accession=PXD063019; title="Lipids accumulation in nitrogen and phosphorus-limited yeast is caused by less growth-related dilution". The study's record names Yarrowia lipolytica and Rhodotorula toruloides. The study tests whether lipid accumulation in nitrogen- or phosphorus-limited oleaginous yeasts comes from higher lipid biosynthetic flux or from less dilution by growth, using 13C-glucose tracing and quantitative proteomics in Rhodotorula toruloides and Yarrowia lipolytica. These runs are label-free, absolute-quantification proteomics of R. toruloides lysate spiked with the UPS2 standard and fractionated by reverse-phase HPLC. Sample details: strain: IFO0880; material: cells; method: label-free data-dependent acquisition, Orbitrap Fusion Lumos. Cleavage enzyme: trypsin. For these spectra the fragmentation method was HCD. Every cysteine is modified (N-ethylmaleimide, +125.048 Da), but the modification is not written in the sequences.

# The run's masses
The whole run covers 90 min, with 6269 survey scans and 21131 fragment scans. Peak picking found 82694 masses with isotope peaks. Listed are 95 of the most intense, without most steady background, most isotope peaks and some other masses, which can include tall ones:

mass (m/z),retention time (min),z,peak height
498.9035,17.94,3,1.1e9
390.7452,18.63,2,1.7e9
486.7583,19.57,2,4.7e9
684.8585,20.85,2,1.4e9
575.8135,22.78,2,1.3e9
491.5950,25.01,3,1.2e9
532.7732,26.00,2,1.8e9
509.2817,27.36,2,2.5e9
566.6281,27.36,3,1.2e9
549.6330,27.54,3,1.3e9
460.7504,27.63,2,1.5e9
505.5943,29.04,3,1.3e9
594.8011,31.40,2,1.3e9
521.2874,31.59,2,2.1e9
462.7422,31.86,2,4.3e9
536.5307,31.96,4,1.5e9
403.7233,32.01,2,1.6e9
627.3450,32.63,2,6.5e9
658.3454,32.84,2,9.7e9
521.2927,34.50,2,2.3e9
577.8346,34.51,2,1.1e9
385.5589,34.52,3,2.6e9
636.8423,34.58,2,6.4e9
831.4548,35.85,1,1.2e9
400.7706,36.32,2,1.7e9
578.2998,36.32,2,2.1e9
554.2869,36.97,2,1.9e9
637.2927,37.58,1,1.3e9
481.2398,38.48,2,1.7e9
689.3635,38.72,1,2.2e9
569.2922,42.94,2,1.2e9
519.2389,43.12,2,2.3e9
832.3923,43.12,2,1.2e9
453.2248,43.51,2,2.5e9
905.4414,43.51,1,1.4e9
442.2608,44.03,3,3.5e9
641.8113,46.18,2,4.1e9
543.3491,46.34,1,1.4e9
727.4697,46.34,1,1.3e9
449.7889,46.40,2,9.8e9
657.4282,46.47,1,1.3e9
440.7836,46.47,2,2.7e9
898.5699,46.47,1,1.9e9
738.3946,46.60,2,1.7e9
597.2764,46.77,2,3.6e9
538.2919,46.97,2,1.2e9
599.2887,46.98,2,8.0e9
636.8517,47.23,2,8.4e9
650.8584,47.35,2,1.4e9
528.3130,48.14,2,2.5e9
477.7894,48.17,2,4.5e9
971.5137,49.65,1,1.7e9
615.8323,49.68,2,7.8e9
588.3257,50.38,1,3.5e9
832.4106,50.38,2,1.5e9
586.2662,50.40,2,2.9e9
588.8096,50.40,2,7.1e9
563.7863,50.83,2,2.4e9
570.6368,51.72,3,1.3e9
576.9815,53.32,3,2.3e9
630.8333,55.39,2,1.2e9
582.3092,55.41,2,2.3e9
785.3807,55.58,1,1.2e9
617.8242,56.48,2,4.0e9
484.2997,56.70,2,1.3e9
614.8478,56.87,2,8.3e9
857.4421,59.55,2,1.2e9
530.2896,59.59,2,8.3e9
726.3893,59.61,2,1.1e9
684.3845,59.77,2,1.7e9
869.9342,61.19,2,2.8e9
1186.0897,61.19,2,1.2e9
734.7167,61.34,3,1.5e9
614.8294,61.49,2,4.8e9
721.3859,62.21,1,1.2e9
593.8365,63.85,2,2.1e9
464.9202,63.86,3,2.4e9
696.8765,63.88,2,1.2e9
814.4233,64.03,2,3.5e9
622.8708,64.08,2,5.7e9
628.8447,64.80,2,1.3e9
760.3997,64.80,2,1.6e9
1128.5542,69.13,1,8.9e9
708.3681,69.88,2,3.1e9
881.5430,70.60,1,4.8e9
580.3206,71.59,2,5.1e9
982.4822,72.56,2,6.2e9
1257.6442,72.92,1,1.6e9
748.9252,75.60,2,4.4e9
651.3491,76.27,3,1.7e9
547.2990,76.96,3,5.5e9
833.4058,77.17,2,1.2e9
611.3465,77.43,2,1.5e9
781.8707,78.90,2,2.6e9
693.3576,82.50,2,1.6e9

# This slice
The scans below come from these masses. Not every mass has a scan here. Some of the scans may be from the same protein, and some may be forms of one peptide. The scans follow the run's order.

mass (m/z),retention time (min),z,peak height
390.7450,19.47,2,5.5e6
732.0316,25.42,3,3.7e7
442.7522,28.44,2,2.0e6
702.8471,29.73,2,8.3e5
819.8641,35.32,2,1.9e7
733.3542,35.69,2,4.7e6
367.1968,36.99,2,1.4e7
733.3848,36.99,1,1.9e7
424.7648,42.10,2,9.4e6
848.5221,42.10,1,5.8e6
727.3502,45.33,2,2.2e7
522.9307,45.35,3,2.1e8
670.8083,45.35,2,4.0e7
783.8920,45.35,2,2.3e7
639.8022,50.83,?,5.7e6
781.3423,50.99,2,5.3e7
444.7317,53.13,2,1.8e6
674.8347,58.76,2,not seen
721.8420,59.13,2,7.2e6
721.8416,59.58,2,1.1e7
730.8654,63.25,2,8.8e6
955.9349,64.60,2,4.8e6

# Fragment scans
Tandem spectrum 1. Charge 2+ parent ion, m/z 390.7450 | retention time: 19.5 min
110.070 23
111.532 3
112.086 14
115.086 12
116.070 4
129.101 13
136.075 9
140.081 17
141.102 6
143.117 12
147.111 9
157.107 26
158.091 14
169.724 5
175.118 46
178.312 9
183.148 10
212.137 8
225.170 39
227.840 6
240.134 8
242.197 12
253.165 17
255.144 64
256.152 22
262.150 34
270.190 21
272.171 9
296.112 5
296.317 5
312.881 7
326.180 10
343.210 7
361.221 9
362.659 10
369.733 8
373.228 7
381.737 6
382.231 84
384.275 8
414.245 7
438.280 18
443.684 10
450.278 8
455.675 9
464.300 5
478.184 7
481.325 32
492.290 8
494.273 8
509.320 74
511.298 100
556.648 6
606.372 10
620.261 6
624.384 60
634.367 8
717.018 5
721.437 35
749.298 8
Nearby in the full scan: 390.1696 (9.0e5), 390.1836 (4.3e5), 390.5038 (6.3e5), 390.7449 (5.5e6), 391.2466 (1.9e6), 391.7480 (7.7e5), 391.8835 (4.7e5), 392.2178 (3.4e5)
Sequence: RLPAAPR [0.90]
Protein: RHTO0S19e02322g1_1 (FGENESH: predicted gene_13.216, A0A061BL35)
Peak identities: y5 at 511.298, p-17^2 at 382.231, b5 at 509.320, y2-17 at 255.144, y6 at 624.384, y1 at 175.118, a5 at 481.325, y1-18 at 157.107, y5^2 at 256.152, b2 at 270.190, b4 at 438.280, b2-17 at 253.165, y1-17 at 158.091, immonium R-17 at 112.086, a2 at 242.197, y3-17 at 326.180, b6 at 606.372, y2 at 272.171, y5-17 at 494.273, internal PAA at 240.134, b5-17 at 492.290, y4 at 414.245, y3 at 343.210, p-18^2 at 381.737

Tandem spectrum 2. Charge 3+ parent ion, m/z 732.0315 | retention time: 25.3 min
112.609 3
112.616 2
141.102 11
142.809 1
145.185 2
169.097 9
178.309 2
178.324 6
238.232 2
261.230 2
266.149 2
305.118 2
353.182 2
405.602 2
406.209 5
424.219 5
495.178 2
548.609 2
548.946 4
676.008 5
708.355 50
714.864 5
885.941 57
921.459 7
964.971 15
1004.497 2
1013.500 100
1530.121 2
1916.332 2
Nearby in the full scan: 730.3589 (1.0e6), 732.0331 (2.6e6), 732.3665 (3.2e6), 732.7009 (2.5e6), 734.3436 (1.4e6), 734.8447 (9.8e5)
Sequence: APPSAPSSAPSSRPAGPSSSSGVR [0.60]; or something unlisted [0.40]
Protein: Exocyst complex component EXO84 (AAT19DRAFT_11619, A0A2S9ZW31), if the peptide is right
Peak identities: y22^2 at 1013.500, y19^2 at 885.941, y23^3 at 708.355, y21^2 at 964.971, a2 at 141.102, b2 at 169.097, y20^2 at 921.459, b5 at 424.219, b5-18 at 406.209, y15^2 at 714.864, y22-18^2 at 1004.497, b4 at 353.182, b3 at 266.149

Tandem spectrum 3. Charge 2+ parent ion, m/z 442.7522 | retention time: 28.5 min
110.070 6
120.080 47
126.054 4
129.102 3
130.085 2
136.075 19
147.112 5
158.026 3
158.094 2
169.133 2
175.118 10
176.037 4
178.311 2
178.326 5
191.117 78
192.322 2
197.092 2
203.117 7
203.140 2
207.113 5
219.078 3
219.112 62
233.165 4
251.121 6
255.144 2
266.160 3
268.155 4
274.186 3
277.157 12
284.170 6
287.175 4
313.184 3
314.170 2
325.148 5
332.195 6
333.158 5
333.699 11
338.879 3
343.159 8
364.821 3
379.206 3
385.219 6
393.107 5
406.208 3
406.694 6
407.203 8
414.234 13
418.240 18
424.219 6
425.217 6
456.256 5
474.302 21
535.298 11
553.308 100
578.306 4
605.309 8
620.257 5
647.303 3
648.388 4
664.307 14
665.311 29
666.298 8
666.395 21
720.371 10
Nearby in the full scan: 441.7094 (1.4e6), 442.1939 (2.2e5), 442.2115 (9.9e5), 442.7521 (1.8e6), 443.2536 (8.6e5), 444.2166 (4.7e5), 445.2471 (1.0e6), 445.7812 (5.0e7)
Sequence: AFLPSPPR [0.80]; or something unlisted [0.20]
Protein: RNA helicase (FGENESH: predicted gene_14.1, A0A0K3CQ33), if the peptide is right
Peak identities: y5 at 553.308, a2 at 191.117, b2 at 219.112, immonium F at 120.080, y6 at 666.395, y5^2 at 277.157, y6^2 at 333.699, y5-18 at 535.298, y1 at 175.118, b3 at 332.195, y4 at 456.256, y6-18 at 648.388, y5-18^2 at 268.155, y1-17 at 158.094, y2-17 at 255.144

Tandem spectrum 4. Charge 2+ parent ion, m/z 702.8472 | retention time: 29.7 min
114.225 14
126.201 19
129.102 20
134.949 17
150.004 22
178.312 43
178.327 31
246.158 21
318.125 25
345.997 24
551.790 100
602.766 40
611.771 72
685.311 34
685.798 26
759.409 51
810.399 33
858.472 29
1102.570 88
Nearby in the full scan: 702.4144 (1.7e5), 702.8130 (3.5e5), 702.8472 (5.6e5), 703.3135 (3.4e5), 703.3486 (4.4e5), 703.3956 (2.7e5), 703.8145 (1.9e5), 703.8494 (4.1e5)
Sequence: SSQPM[Oxidation]VGITQNAR [0.90]
Protein: Myotubularin phosphatase domain-containing protein (Rt10032_c09g3899, A0A511KHN1)
Peak identities: y10^2 at 551.790, y10 at 1102.570, y7 at 759.409, y8 at 858.472, y2 at 246.158

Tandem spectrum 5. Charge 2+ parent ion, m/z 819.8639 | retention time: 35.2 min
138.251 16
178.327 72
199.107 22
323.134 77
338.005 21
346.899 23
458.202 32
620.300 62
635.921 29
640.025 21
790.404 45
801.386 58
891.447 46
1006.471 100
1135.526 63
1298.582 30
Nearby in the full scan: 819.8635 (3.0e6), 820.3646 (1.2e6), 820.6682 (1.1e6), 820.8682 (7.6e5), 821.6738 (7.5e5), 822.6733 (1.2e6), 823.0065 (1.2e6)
Sequence: EPNYEDTGITENTR [0.90]
Protein: Phosphoenolpyruvate carboxykinase (ATP) (AAT19DRAFT_10841, A0A2S9ZY59)
Peak identities: y9 at 1006.471, b3-18 at 323.134, y10 at 1135.526, y5 at 620.300, y8 at 891.447, y7 at 790.404, y11 at 1298.582, a2 at 199.107

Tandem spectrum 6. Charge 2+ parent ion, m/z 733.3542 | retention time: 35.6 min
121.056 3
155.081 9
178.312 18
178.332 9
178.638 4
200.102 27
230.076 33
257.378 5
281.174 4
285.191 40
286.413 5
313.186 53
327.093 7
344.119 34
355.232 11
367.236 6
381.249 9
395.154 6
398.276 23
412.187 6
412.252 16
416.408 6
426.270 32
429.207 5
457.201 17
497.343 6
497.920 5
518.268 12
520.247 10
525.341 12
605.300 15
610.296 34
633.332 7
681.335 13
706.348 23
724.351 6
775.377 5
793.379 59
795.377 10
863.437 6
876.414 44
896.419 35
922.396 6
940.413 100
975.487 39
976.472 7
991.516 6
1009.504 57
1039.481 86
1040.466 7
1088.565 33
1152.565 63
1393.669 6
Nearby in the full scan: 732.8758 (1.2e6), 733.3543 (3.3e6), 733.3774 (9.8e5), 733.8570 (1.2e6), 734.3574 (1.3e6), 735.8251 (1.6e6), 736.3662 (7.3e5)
Sequence: unassigned

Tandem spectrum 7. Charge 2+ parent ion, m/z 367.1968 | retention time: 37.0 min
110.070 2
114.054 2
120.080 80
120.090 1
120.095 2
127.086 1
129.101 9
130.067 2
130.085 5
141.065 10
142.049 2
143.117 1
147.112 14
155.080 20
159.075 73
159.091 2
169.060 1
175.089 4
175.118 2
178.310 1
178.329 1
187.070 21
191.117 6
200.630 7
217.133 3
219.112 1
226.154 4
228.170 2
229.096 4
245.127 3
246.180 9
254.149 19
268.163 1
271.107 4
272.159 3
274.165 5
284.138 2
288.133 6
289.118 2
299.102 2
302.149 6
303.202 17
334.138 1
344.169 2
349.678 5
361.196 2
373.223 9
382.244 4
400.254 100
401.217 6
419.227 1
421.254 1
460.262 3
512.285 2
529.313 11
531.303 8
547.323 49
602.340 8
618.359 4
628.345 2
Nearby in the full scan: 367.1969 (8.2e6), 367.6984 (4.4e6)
Sequence: DAFPGVK [0.99]
Protein: FGENESH: predicted gene_1.392 protein (FGENESH: predicted gene_1.392, A0A0K3CBL4)
Peak identities: y4 at 400.254, immonium F at 120.080, a2 at 159.075, y5 at 547.323, b2 at 187.070, internal PG at 155.080, internal PGV at 254.149, y3 at 303.202, y1 at 147.112, y2 at 246.180, y1-18 at 129.101, y4^2 at 200.630, internal FPGV at 401.217, internal FPG at 302.149, internal AF-28 at 191.117, y5^2 at 274.165, y1-17 at 130.085, y6 at 618.359, y4-18 at 382.244, internal FP-28 at 217.133, internal FP at 245.127, y2-18 at 228.170, internal AF at 219.112, b2-18 at 169.060, b3 at 334.138, internal PG-28 at 127.086

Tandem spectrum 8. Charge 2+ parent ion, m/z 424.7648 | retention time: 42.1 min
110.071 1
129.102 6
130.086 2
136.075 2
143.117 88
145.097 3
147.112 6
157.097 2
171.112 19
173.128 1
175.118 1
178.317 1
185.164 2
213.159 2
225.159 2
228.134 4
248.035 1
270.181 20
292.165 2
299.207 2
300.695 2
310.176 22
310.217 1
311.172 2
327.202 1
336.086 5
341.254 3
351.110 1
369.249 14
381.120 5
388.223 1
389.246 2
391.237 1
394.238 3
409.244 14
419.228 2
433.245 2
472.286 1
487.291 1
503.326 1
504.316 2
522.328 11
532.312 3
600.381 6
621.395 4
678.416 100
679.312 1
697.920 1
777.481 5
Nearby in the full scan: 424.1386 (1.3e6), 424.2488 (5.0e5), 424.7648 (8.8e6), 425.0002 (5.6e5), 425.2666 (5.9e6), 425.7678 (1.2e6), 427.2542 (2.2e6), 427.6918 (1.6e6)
Sequence: AVGVIVYK [0.99]
Protein: RHTO0S19e02322g1_1 (FGENESH: predicted gene_13.216, A0A061BL35)
Peak identities: y6 at 678.416, a2 at 143.117, y2 at 310.176, internal GVI at 270.181, b2 at 171.112, y3 at 409.244, internal VGVI at 369.249, y4 at 522.328, y1-18 at 129.102, y1 at 147.112, y7 at 777.481, b3 at 228.134, y5 at 621.395, a4 at 299.207, y4-18 at 504.316, y2-18 at 292.165, internal VI at 213.159, internal VI-28 at 185.164, y1-17 at 130.086, immonium Y at 136.075, internal VG at 157.097, y7^2 at 389.246, b4 at 327.202

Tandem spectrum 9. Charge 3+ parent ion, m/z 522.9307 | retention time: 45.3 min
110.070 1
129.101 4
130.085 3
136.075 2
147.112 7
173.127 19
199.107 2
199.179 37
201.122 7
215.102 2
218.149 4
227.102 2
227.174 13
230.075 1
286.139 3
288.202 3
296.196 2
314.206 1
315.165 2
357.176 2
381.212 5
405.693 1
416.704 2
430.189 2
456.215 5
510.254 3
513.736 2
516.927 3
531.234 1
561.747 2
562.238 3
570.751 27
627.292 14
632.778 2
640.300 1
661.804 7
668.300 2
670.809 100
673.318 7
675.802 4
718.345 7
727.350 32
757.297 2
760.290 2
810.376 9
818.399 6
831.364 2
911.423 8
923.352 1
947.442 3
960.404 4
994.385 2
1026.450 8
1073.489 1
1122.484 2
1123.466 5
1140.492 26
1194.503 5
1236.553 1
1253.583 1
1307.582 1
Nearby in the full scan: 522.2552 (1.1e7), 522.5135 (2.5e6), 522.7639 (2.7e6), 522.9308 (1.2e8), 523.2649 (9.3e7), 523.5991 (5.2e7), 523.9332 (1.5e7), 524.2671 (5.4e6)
Sequence: ILSINDTHYEYAK [0.99]
Protein: FGENESH: predicted gene_1.392 protein (FGENESH: predicted gene_1.392, A0A0K3CBL4)
Peak identities: y11^2 at 670.809, a2 at 199.179, y12^2 at 727.350, y9^2 at 570.751, y9 at 1140.492, y10^2 at 627.292, b2 at 227.174, y6 at 810.376, y8 at 1026.450, y7 at 911.423, y2-17 at 201.122, y5 at 673.318, y12-18^2 at 718.345, y11-18^2 at 661.804, y1 at 147.112, y9-17 at 1123.466, y7^2 at 456.215, y3 at 381.212, y1-18 at 129.101, y2 at 218.149, y4 at 510.254, y9-17^2 at 562.238, y1-17 at 130.085, p-18^3 at 516.927, immonium Y at 136.075, b3-18 at 296.196, internal SIND at 430.189, y9-18 at 1122.484, y9-18^2 at 561.747, internal SIN at 315.165, y10 at 1253.583, y10-17 at 1236.553, internal ND at 230.075, b3 at 314.206, y6^2 at 405.693, immonium H at 110.070

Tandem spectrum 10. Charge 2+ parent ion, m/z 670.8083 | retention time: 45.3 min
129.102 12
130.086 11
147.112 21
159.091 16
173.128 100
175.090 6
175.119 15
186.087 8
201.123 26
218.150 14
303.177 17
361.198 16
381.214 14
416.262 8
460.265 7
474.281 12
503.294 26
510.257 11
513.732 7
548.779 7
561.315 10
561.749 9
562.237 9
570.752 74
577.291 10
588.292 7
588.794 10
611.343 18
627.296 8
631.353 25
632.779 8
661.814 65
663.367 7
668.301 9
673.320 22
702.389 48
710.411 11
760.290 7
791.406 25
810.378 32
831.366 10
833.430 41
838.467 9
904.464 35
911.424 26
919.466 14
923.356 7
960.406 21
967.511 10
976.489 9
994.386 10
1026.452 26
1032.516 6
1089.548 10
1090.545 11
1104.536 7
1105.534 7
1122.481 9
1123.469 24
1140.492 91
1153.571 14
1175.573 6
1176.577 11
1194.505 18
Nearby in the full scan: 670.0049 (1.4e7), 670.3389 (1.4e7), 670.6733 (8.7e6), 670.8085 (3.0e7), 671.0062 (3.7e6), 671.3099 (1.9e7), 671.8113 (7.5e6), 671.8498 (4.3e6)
Compared with scan 9, the neutral mass is about 226.17 Da lighter. The two peak together, so the shorter may have broken off the longer in the ion source. Shared peaks include scan 9's y4, y5, y6, y7, y8, y9, y9^2 and y10^2.
Sequence: SINDTHYEYAK [0.99]
Protein: FGENESH: predicted gene_1.392 protein (FGENESH: predicted gene_1.392, A0A0K3CBL4)
Peak identities: a2 at 173.128, y9 at 1140.492, y9^2 at 570.752, y6 at 810.378, y8 at 1026.452, y7 at 911.424, b2 at 201.123, b9 at 1123.469, y5 at 673.320, b8 at 960.406, y1 at 147.112, b10 at 1194.505, y2 at 218.150, y3 at 381.214, y1-18 at 129.102, y1-17 at 130.086, y4 at 510.257, b7 at 831.366, b9^2 at 562.237, b6 at 668.301, y9-18 at 1122.481, y9-18^2 at 561.749, y10^2 at 627.296, y8^2 at 513.732

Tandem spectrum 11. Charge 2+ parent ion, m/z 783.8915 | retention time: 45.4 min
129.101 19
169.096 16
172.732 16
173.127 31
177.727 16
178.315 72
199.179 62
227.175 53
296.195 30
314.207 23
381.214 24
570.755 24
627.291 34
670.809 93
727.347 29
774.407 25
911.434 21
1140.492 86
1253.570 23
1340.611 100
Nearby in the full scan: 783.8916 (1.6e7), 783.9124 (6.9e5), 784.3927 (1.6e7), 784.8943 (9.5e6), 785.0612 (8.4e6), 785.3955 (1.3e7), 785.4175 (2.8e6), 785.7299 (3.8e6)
Same neutral mass as scan 9, in a different charge state and at about the same time. Recurring here: scan 9's y3, y7, y9, y9^2, y10, y10^2, y11^2 and y12^2.
Sequence: ILSINDTHYEYAK [0.99]
Protein: FGENESH: predicted gene_1.392 protein (FGENESH: predicted gene_1.392, A0A0K3CBL4)
Peak identities: y11 at 1340.611, y11^2 at 670.809, y9 at 1140.492, a2 at 199.179, b2 at 227.175, y10^2 at 627.291, b3-18 at 296.195, y12^2 at 727.347, y9^2 at 570.755, y3 at 381.214, y10 at 1253.570, b3 at 314.207, y7 at 911.434, y1-18 at 129.101

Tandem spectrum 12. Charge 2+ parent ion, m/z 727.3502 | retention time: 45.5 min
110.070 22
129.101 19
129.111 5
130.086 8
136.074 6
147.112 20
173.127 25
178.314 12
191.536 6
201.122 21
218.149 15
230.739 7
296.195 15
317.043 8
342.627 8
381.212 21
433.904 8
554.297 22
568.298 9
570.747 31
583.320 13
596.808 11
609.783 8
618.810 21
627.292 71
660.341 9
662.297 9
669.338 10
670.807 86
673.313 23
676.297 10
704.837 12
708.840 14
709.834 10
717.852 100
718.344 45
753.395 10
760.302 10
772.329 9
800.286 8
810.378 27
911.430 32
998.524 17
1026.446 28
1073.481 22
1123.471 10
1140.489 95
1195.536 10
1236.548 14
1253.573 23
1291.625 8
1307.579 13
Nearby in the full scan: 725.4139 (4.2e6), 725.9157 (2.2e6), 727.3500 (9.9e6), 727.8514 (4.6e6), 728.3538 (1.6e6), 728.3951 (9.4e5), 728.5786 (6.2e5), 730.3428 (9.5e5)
Compared with scan 11, the neutral mass is about 113.08 Da lighter. The two peak together, so the shorter may have broken off the longer in the ion source. The peaks in common include that scan's y3, y7, y9, y9^2, y10, y10^2 and y11^2. Shifted by that mass: scan 11's b3 to 201.122 (b2 here).
Sequence: LSINDTHYEYAK [0.99]
Protein: FGENESH: predicted gene_1.392 protein (FGENESH: predicted gene_1.392, A0A0K3CBL4)
Peak identities: y9 at 1140.489, y11^2 at 670.807, y10^2 at 627.292, p-18^2 at 718.344, y7 at 911.430, y9^2 at 570.747, y8 at 1026.446, y6 at 810.378, a2 at 173.127, y5 at 673.313, y10 at 1253.573, immonium H at 110.070, b9 at 1073.481, y3 at 381.212, b2 at 201.122, y1 at 147.112, y1-18 at 129.101, y2 at 218.149, b3-18 at 296.195, b10 at 1236.548, b11 at 1307.579, y9-17 at 1123.471, y11-17^2 at 662.297, y1-17 at 130.086, immonium Y at 136.074

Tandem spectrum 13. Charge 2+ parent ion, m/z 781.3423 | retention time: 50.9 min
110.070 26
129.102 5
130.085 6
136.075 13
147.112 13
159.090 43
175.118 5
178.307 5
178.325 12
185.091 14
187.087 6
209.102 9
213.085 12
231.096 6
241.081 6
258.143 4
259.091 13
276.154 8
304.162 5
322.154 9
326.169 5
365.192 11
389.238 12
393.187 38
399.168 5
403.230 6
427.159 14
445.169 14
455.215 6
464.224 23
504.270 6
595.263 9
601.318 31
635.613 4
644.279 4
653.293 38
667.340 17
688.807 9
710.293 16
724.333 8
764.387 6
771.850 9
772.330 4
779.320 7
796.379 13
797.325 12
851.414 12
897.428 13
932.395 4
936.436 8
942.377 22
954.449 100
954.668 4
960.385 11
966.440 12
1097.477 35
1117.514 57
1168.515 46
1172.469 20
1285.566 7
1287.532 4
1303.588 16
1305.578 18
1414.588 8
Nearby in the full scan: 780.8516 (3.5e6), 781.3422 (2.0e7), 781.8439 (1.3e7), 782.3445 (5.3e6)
Sequence: EEWYGTEYTVER [0.99]
Protein: BY PROTMAP: gi|472587935|gb|EMS25431.1| a-pheromone processing metallopeptidase ste23 [Rhodosporidium toruloides NP11] gi|647401563|emb|CDR47887.1| RHTO0S15e03290g1_1 [Rhodosporidium toruloides] (FGENESH: predicted gene_7.401, A0A0K3CI19)
Peak identities: y8 at 954.449, y9 at 1117.514, immonium W at 159.090, y5 at 667.340, y10 at 1303.588, b3-18 at 427.159, b3 at 445.169, b2 at 259.091, y6 at 796.379, y7 at 897.428, immonium Y at 136.075, y8-18 at 936.436, y10-18 at 1285.566, y4 at 504.270, a2 at 231.096, b2-18 at 241.081, y3 at 403.230, y1 at 175.118, y2 at 304.162, p-18^2 at 772.330

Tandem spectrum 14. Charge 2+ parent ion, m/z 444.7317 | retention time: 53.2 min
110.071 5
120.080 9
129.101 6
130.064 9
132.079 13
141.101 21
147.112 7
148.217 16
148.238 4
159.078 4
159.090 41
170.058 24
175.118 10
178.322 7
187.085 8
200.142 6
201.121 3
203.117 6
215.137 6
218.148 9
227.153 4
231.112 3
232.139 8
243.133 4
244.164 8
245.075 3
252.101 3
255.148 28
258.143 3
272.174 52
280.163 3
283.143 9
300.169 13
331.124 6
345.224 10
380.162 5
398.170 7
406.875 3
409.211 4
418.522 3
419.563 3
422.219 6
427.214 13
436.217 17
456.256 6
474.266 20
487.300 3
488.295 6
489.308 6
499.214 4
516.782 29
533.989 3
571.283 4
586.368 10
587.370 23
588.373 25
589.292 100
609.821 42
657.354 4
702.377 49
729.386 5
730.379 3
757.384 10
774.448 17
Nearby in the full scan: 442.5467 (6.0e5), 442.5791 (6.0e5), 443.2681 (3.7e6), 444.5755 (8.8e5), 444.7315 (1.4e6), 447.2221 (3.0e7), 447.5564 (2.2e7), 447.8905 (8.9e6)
Sequence: WLDELGR [0.99]
Protein: Metallo-dependent phosphatase-like protein (AAT19DRAFT_11761, A0A2S9ZWI1)
Peak identities: y5 at 589.292, a2 at 272.174, y6 at 702.377, immonium W at 159.090, y4 at 474.266, p-17^2 at 436.217, b2 at 300.169, y3 at 345.224, y1 at 175.118, y2 at 232.139, internal EL-28 at 215.137, y4-18 at 456.256, y5-18 at 571.283, internal EL at 243.133, internal DE at 245.075

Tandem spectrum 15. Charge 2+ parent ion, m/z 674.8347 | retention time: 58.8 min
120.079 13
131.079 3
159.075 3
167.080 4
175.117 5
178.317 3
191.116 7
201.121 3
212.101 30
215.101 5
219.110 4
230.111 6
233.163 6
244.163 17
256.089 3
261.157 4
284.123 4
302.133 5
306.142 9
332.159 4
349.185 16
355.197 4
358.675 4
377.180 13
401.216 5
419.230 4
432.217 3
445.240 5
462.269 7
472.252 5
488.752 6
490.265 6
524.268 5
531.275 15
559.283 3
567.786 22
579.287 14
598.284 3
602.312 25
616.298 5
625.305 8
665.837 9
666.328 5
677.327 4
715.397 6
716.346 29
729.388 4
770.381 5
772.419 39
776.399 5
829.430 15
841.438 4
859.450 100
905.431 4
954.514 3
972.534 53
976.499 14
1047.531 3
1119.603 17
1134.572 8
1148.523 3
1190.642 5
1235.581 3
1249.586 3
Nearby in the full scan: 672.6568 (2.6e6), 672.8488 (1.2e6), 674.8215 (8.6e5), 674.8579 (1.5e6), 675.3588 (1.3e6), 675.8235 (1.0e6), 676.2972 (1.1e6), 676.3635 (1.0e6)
Sequence: unidentified
Part of the spectrum fits: ASAFLSGIAGTEPK (2+), giving b2 at 159.075, y2 at 244.163, b4 at 377.180, b5 at 490.265, y5 at 531.275, y6 at 602.312, y7 at 715.397, y8 at 772.419, y9 at 859.450, y10 at 972.534, y11 at 1119.603, y12 at 1190.642

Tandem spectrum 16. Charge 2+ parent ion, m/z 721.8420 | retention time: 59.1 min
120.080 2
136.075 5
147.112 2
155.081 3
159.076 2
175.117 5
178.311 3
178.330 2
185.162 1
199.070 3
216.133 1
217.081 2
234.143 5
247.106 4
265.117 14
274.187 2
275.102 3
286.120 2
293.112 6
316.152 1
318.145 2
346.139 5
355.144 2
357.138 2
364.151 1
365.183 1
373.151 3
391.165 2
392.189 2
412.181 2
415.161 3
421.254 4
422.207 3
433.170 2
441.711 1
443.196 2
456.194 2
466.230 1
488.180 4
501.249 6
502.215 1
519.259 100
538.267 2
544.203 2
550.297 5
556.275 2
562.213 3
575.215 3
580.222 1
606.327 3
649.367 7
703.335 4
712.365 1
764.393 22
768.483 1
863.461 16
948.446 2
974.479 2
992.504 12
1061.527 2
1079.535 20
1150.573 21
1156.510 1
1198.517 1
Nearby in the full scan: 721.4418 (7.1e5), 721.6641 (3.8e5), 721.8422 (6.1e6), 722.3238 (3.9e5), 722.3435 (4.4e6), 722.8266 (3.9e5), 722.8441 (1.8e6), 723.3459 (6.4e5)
Sequence: EYASEVDVEFVR [0.99]
Protein: Myotubularin phosphatase domain-containing protein (Rt10032_c09g3899, A0A511KHN1)
Peak identities: y6 at 764.393, y10 at 1150.573, y9 at 1079.535, y7 at 863.461, a2 at 265.117, y8 at 992.504, y5 at 649.367, b2 at 293.112, y4 at 550.297, b3-18 at 346.139, y1 at 175.117, immonium Y at 136.075, y3 at 421.254, b2-18 at 275.102, internal SE-18 at 199.070, b5-18 at 562.213, y9-18 at 1061.527, b4-18 at 433.170, internal SE at 217.081, internal AS at 159.076, y2 at 274.187, immonium F at 120.080, b3 at 364.151, internal SEV at 316.152, b5 at 580.222

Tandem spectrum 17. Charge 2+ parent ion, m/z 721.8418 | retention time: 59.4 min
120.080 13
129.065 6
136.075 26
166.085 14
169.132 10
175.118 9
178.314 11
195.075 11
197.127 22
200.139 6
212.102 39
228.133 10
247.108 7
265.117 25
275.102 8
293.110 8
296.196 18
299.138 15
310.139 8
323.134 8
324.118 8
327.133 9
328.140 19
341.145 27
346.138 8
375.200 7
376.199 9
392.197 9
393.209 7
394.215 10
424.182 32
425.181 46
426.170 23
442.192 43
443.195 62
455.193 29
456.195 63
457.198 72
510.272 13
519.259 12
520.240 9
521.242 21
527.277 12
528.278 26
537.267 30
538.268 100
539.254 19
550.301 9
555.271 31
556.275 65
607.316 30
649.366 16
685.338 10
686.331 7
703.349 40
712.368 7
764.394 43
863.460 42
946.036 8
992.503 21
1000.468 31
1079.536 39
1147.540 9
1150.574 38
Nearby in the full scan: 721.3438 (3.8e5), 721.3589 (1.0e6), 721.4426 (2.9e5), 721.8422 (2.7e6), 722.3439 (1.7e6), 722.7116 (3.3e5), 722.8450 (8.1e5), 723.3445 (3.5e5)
Same precursor as scan 16 and at about the same time. Shared peaks include that scan's y1, y4, y5, y6, y7, y8, y9 and y10.
Sequence: EYASEVDVEFVR [0.99]
Protein: Myotubularin phosphatase domain-containing protein (Rt10032_c09g3899, A0A511KHN1)
Peak identities: y6 at 764.394, y7 at 863.460, y9 at 1079.536, y10 at 1150.574, immonium Y at 136.075, a2 at 265.117, y8 at 992.503, y5 at 649.366, immonium F at 120.080, y1 at 175.118, y4 at 550.301, b2 at 293.110, b3-18 at 346.138, b2-18 at 275.102

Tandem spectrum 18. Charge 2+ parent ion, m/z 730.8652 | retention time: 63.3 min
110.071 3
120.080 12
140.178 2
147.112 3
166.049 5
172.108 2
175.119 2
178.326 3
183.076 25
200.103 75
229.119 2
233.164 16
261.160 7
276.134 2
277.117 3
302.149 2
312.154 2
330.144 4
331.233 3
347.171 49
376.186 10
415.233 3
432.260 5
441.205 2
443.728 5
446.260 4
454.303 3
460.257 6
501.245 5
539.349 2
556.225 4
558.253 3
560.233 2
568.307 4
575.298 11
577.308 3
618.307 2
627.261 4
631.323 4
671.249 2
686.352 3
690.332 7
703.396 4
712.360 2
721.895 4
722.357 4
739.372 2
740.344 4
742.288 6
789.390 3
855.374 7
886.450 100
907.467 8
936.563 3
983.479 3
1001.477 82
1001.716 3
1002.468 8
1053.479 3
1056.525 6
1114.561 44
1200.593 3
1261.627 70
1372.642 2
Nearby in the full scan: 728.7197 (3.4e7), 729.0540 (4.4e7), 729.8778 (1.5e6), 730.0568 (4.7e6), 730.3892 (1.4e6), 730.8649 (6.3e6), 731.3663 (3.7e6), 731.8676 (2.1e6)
Sequence: AQFIDPVDEDALK [0.99]
Protein: RHTO0S11e06964g1_1 (RHTO0S_11e06964g, A0A061BG76)
Peak identities: y8 at 886.450, y9 at 1001.477, b2 at 200.103, y11 at 1261.627, b3 at 347.171, y10 at 1114.561, b2-17 at 183.076, internal FI-28 at 233.164, immonium F at 120.080, y5 at 575.298, internal FID at 376.186, y6 at 690.332, internal FI at 261.160, b4 at 460.257, y8^2 at 443.728, a4 at 432.260, y9^2 at 501.245, internal PVDED at 556.225, y11^2 at 631.323, p-17^2 at 722.357, y4 at 446.260, b3-17 at 330.144, internal PVDEDA at 627.261, y3 at 331.233, b5-17 at 558.253, y1 at 147.112, y7 at 789.390, internal DPV at 312.154, a2 at 172.108, internal QF at 276.134, internal ID at 229.119

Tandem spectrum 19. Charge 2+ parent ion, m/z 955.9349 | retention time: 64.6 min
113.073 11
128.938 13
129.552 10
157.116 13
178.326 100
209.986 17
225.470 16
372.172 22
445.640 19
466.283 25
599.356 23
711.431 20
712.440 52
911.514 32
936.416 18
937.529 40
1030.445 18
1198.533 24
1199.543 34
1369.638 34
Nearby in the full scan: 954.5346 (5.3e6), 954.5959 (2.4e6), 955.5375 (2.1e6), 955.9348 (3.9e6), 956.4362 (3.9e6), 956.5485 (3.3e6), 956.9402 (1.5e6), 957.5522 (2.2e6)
Sequence: no peptide assigned

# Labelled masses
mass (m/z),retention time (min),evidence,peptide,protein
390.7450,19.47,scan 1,RLPAAPR,RHTO0S19e02322g1_1 (A0A061BL35)
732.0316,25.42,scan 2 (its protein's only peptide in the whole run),APPSAPSSAPSSRPAGPSSSSGVR (uncertain),"Exocyst complex component EXO84 (A0A2S9ZW31), if the peptide is right (rests on one peptide)"
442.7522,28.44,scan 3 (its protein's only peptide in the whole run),AFLPSPPR (uncertain),"RNA helicase (A0A0K3CQ33), if the peptide is right (rests on one peptide)"
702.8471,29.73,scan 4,SSQPM[Oxidation]VGITQNAR,Myotubularin phosphatase domain-containing protein (A0A511KHN1)
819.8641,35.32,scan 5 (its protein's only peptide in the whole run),EPNYEDTGITENTR,Phosphoenolpyruvate carboxykinase (ATP) (A0A2S9ZY59) (rests on one peptide)
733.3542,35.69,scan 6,unassigned,-
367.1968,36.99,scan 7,DAFPGVK,FGENESH: predicted gene_1.392 protein (A0A0K3CBL4)
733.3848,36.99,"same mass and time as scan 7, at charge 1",DAFPGVK,FGENESH: predicted gene_1.392 protein (A0A0K3CBL4)
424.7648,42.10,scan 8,AVGVIVYK,RHTO0S19e02322g1_1 (A0A061BL35)
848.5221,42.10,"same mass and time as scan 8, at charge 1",AVGVIVYK,RHTO0S19e02322g1_1 (A0A061BL35)
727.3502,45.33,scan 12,LSINDTHYEYAK,FGENESH: predicted gene_1.392 protein (A0A0K3CBL4)
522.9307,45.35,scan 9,ILSINDTHYEYAK,FGENESH: predicted gene_1.392 protein (A0A0K3CBL4)
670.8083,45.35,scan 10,SINDTHYEYAK,FGENESH: predicted gene_1.392 protein (A0A0K3CBL4)
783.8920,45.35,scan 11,ILSINDTHYEYAK,FGENESH: predicted gene_1.392 protein (A0A0K3CBL4)
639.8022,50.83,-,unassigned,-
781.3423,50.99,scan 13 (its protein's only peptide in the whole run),EEWYGTEYTVER,BY PROTMAP: gi|472587935|gb|EMS25431.1| a-pheromone processing metallopeptidase ste23 [Rhodosporidium toruloides NP11] gi|647401563|emb|CDR47887.1| RHTO0S15e03290g1_1 [Rhodosporidium toruloides] (A0A0K3CI19) (rests on one peptide)
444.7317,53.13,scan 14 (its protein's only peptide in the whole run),WLDELGR,Metallo-dependent phosphatase-like protein (A0A2S9ZWI1) (rests on one peptide)
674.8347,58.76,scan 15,unassigned,-
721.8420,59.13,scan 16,EYASEVDVEFVR,Myotubularin phosphatase domain-containing protein (A0A511KHN1)
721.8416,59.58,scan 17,EYASEVDVEFVR,Myotubularin phosphatase domain-containing protein (A0A511KHN1)
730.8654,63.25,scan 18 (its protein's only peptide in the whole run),AQFIDPVDEDALK,RHTO0S11e06964g1_1 (A0A061BG76) (rests on one peptide)
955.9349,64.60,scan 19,unassigned,-

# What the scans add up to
- Scans 1 and 8: 2 peptides of RHTO0S19e02322g1_1 (FGENESH: predicted gene_13.216, A0A061BL35). These scans cover residues 71-78 and 130-136 of its 160 residues.
- Scans 4, 16 and 17: 2 peptides of Myotubularin phosphatase domain-containing protein (Rt10032_c09g3899, A0A511KHN1). These scans cover residues 359-370 and 981-993 of its 1929 residues.
- Scans 7, 9, 10, 11 and 12: 4 peptides of FGENESH: predicted gene_1.392 protein (FGENESH: predicted gene_1.392, A0A0K3CBL4). These scans cover residues 78-84 and 102-114 of its 395 residues.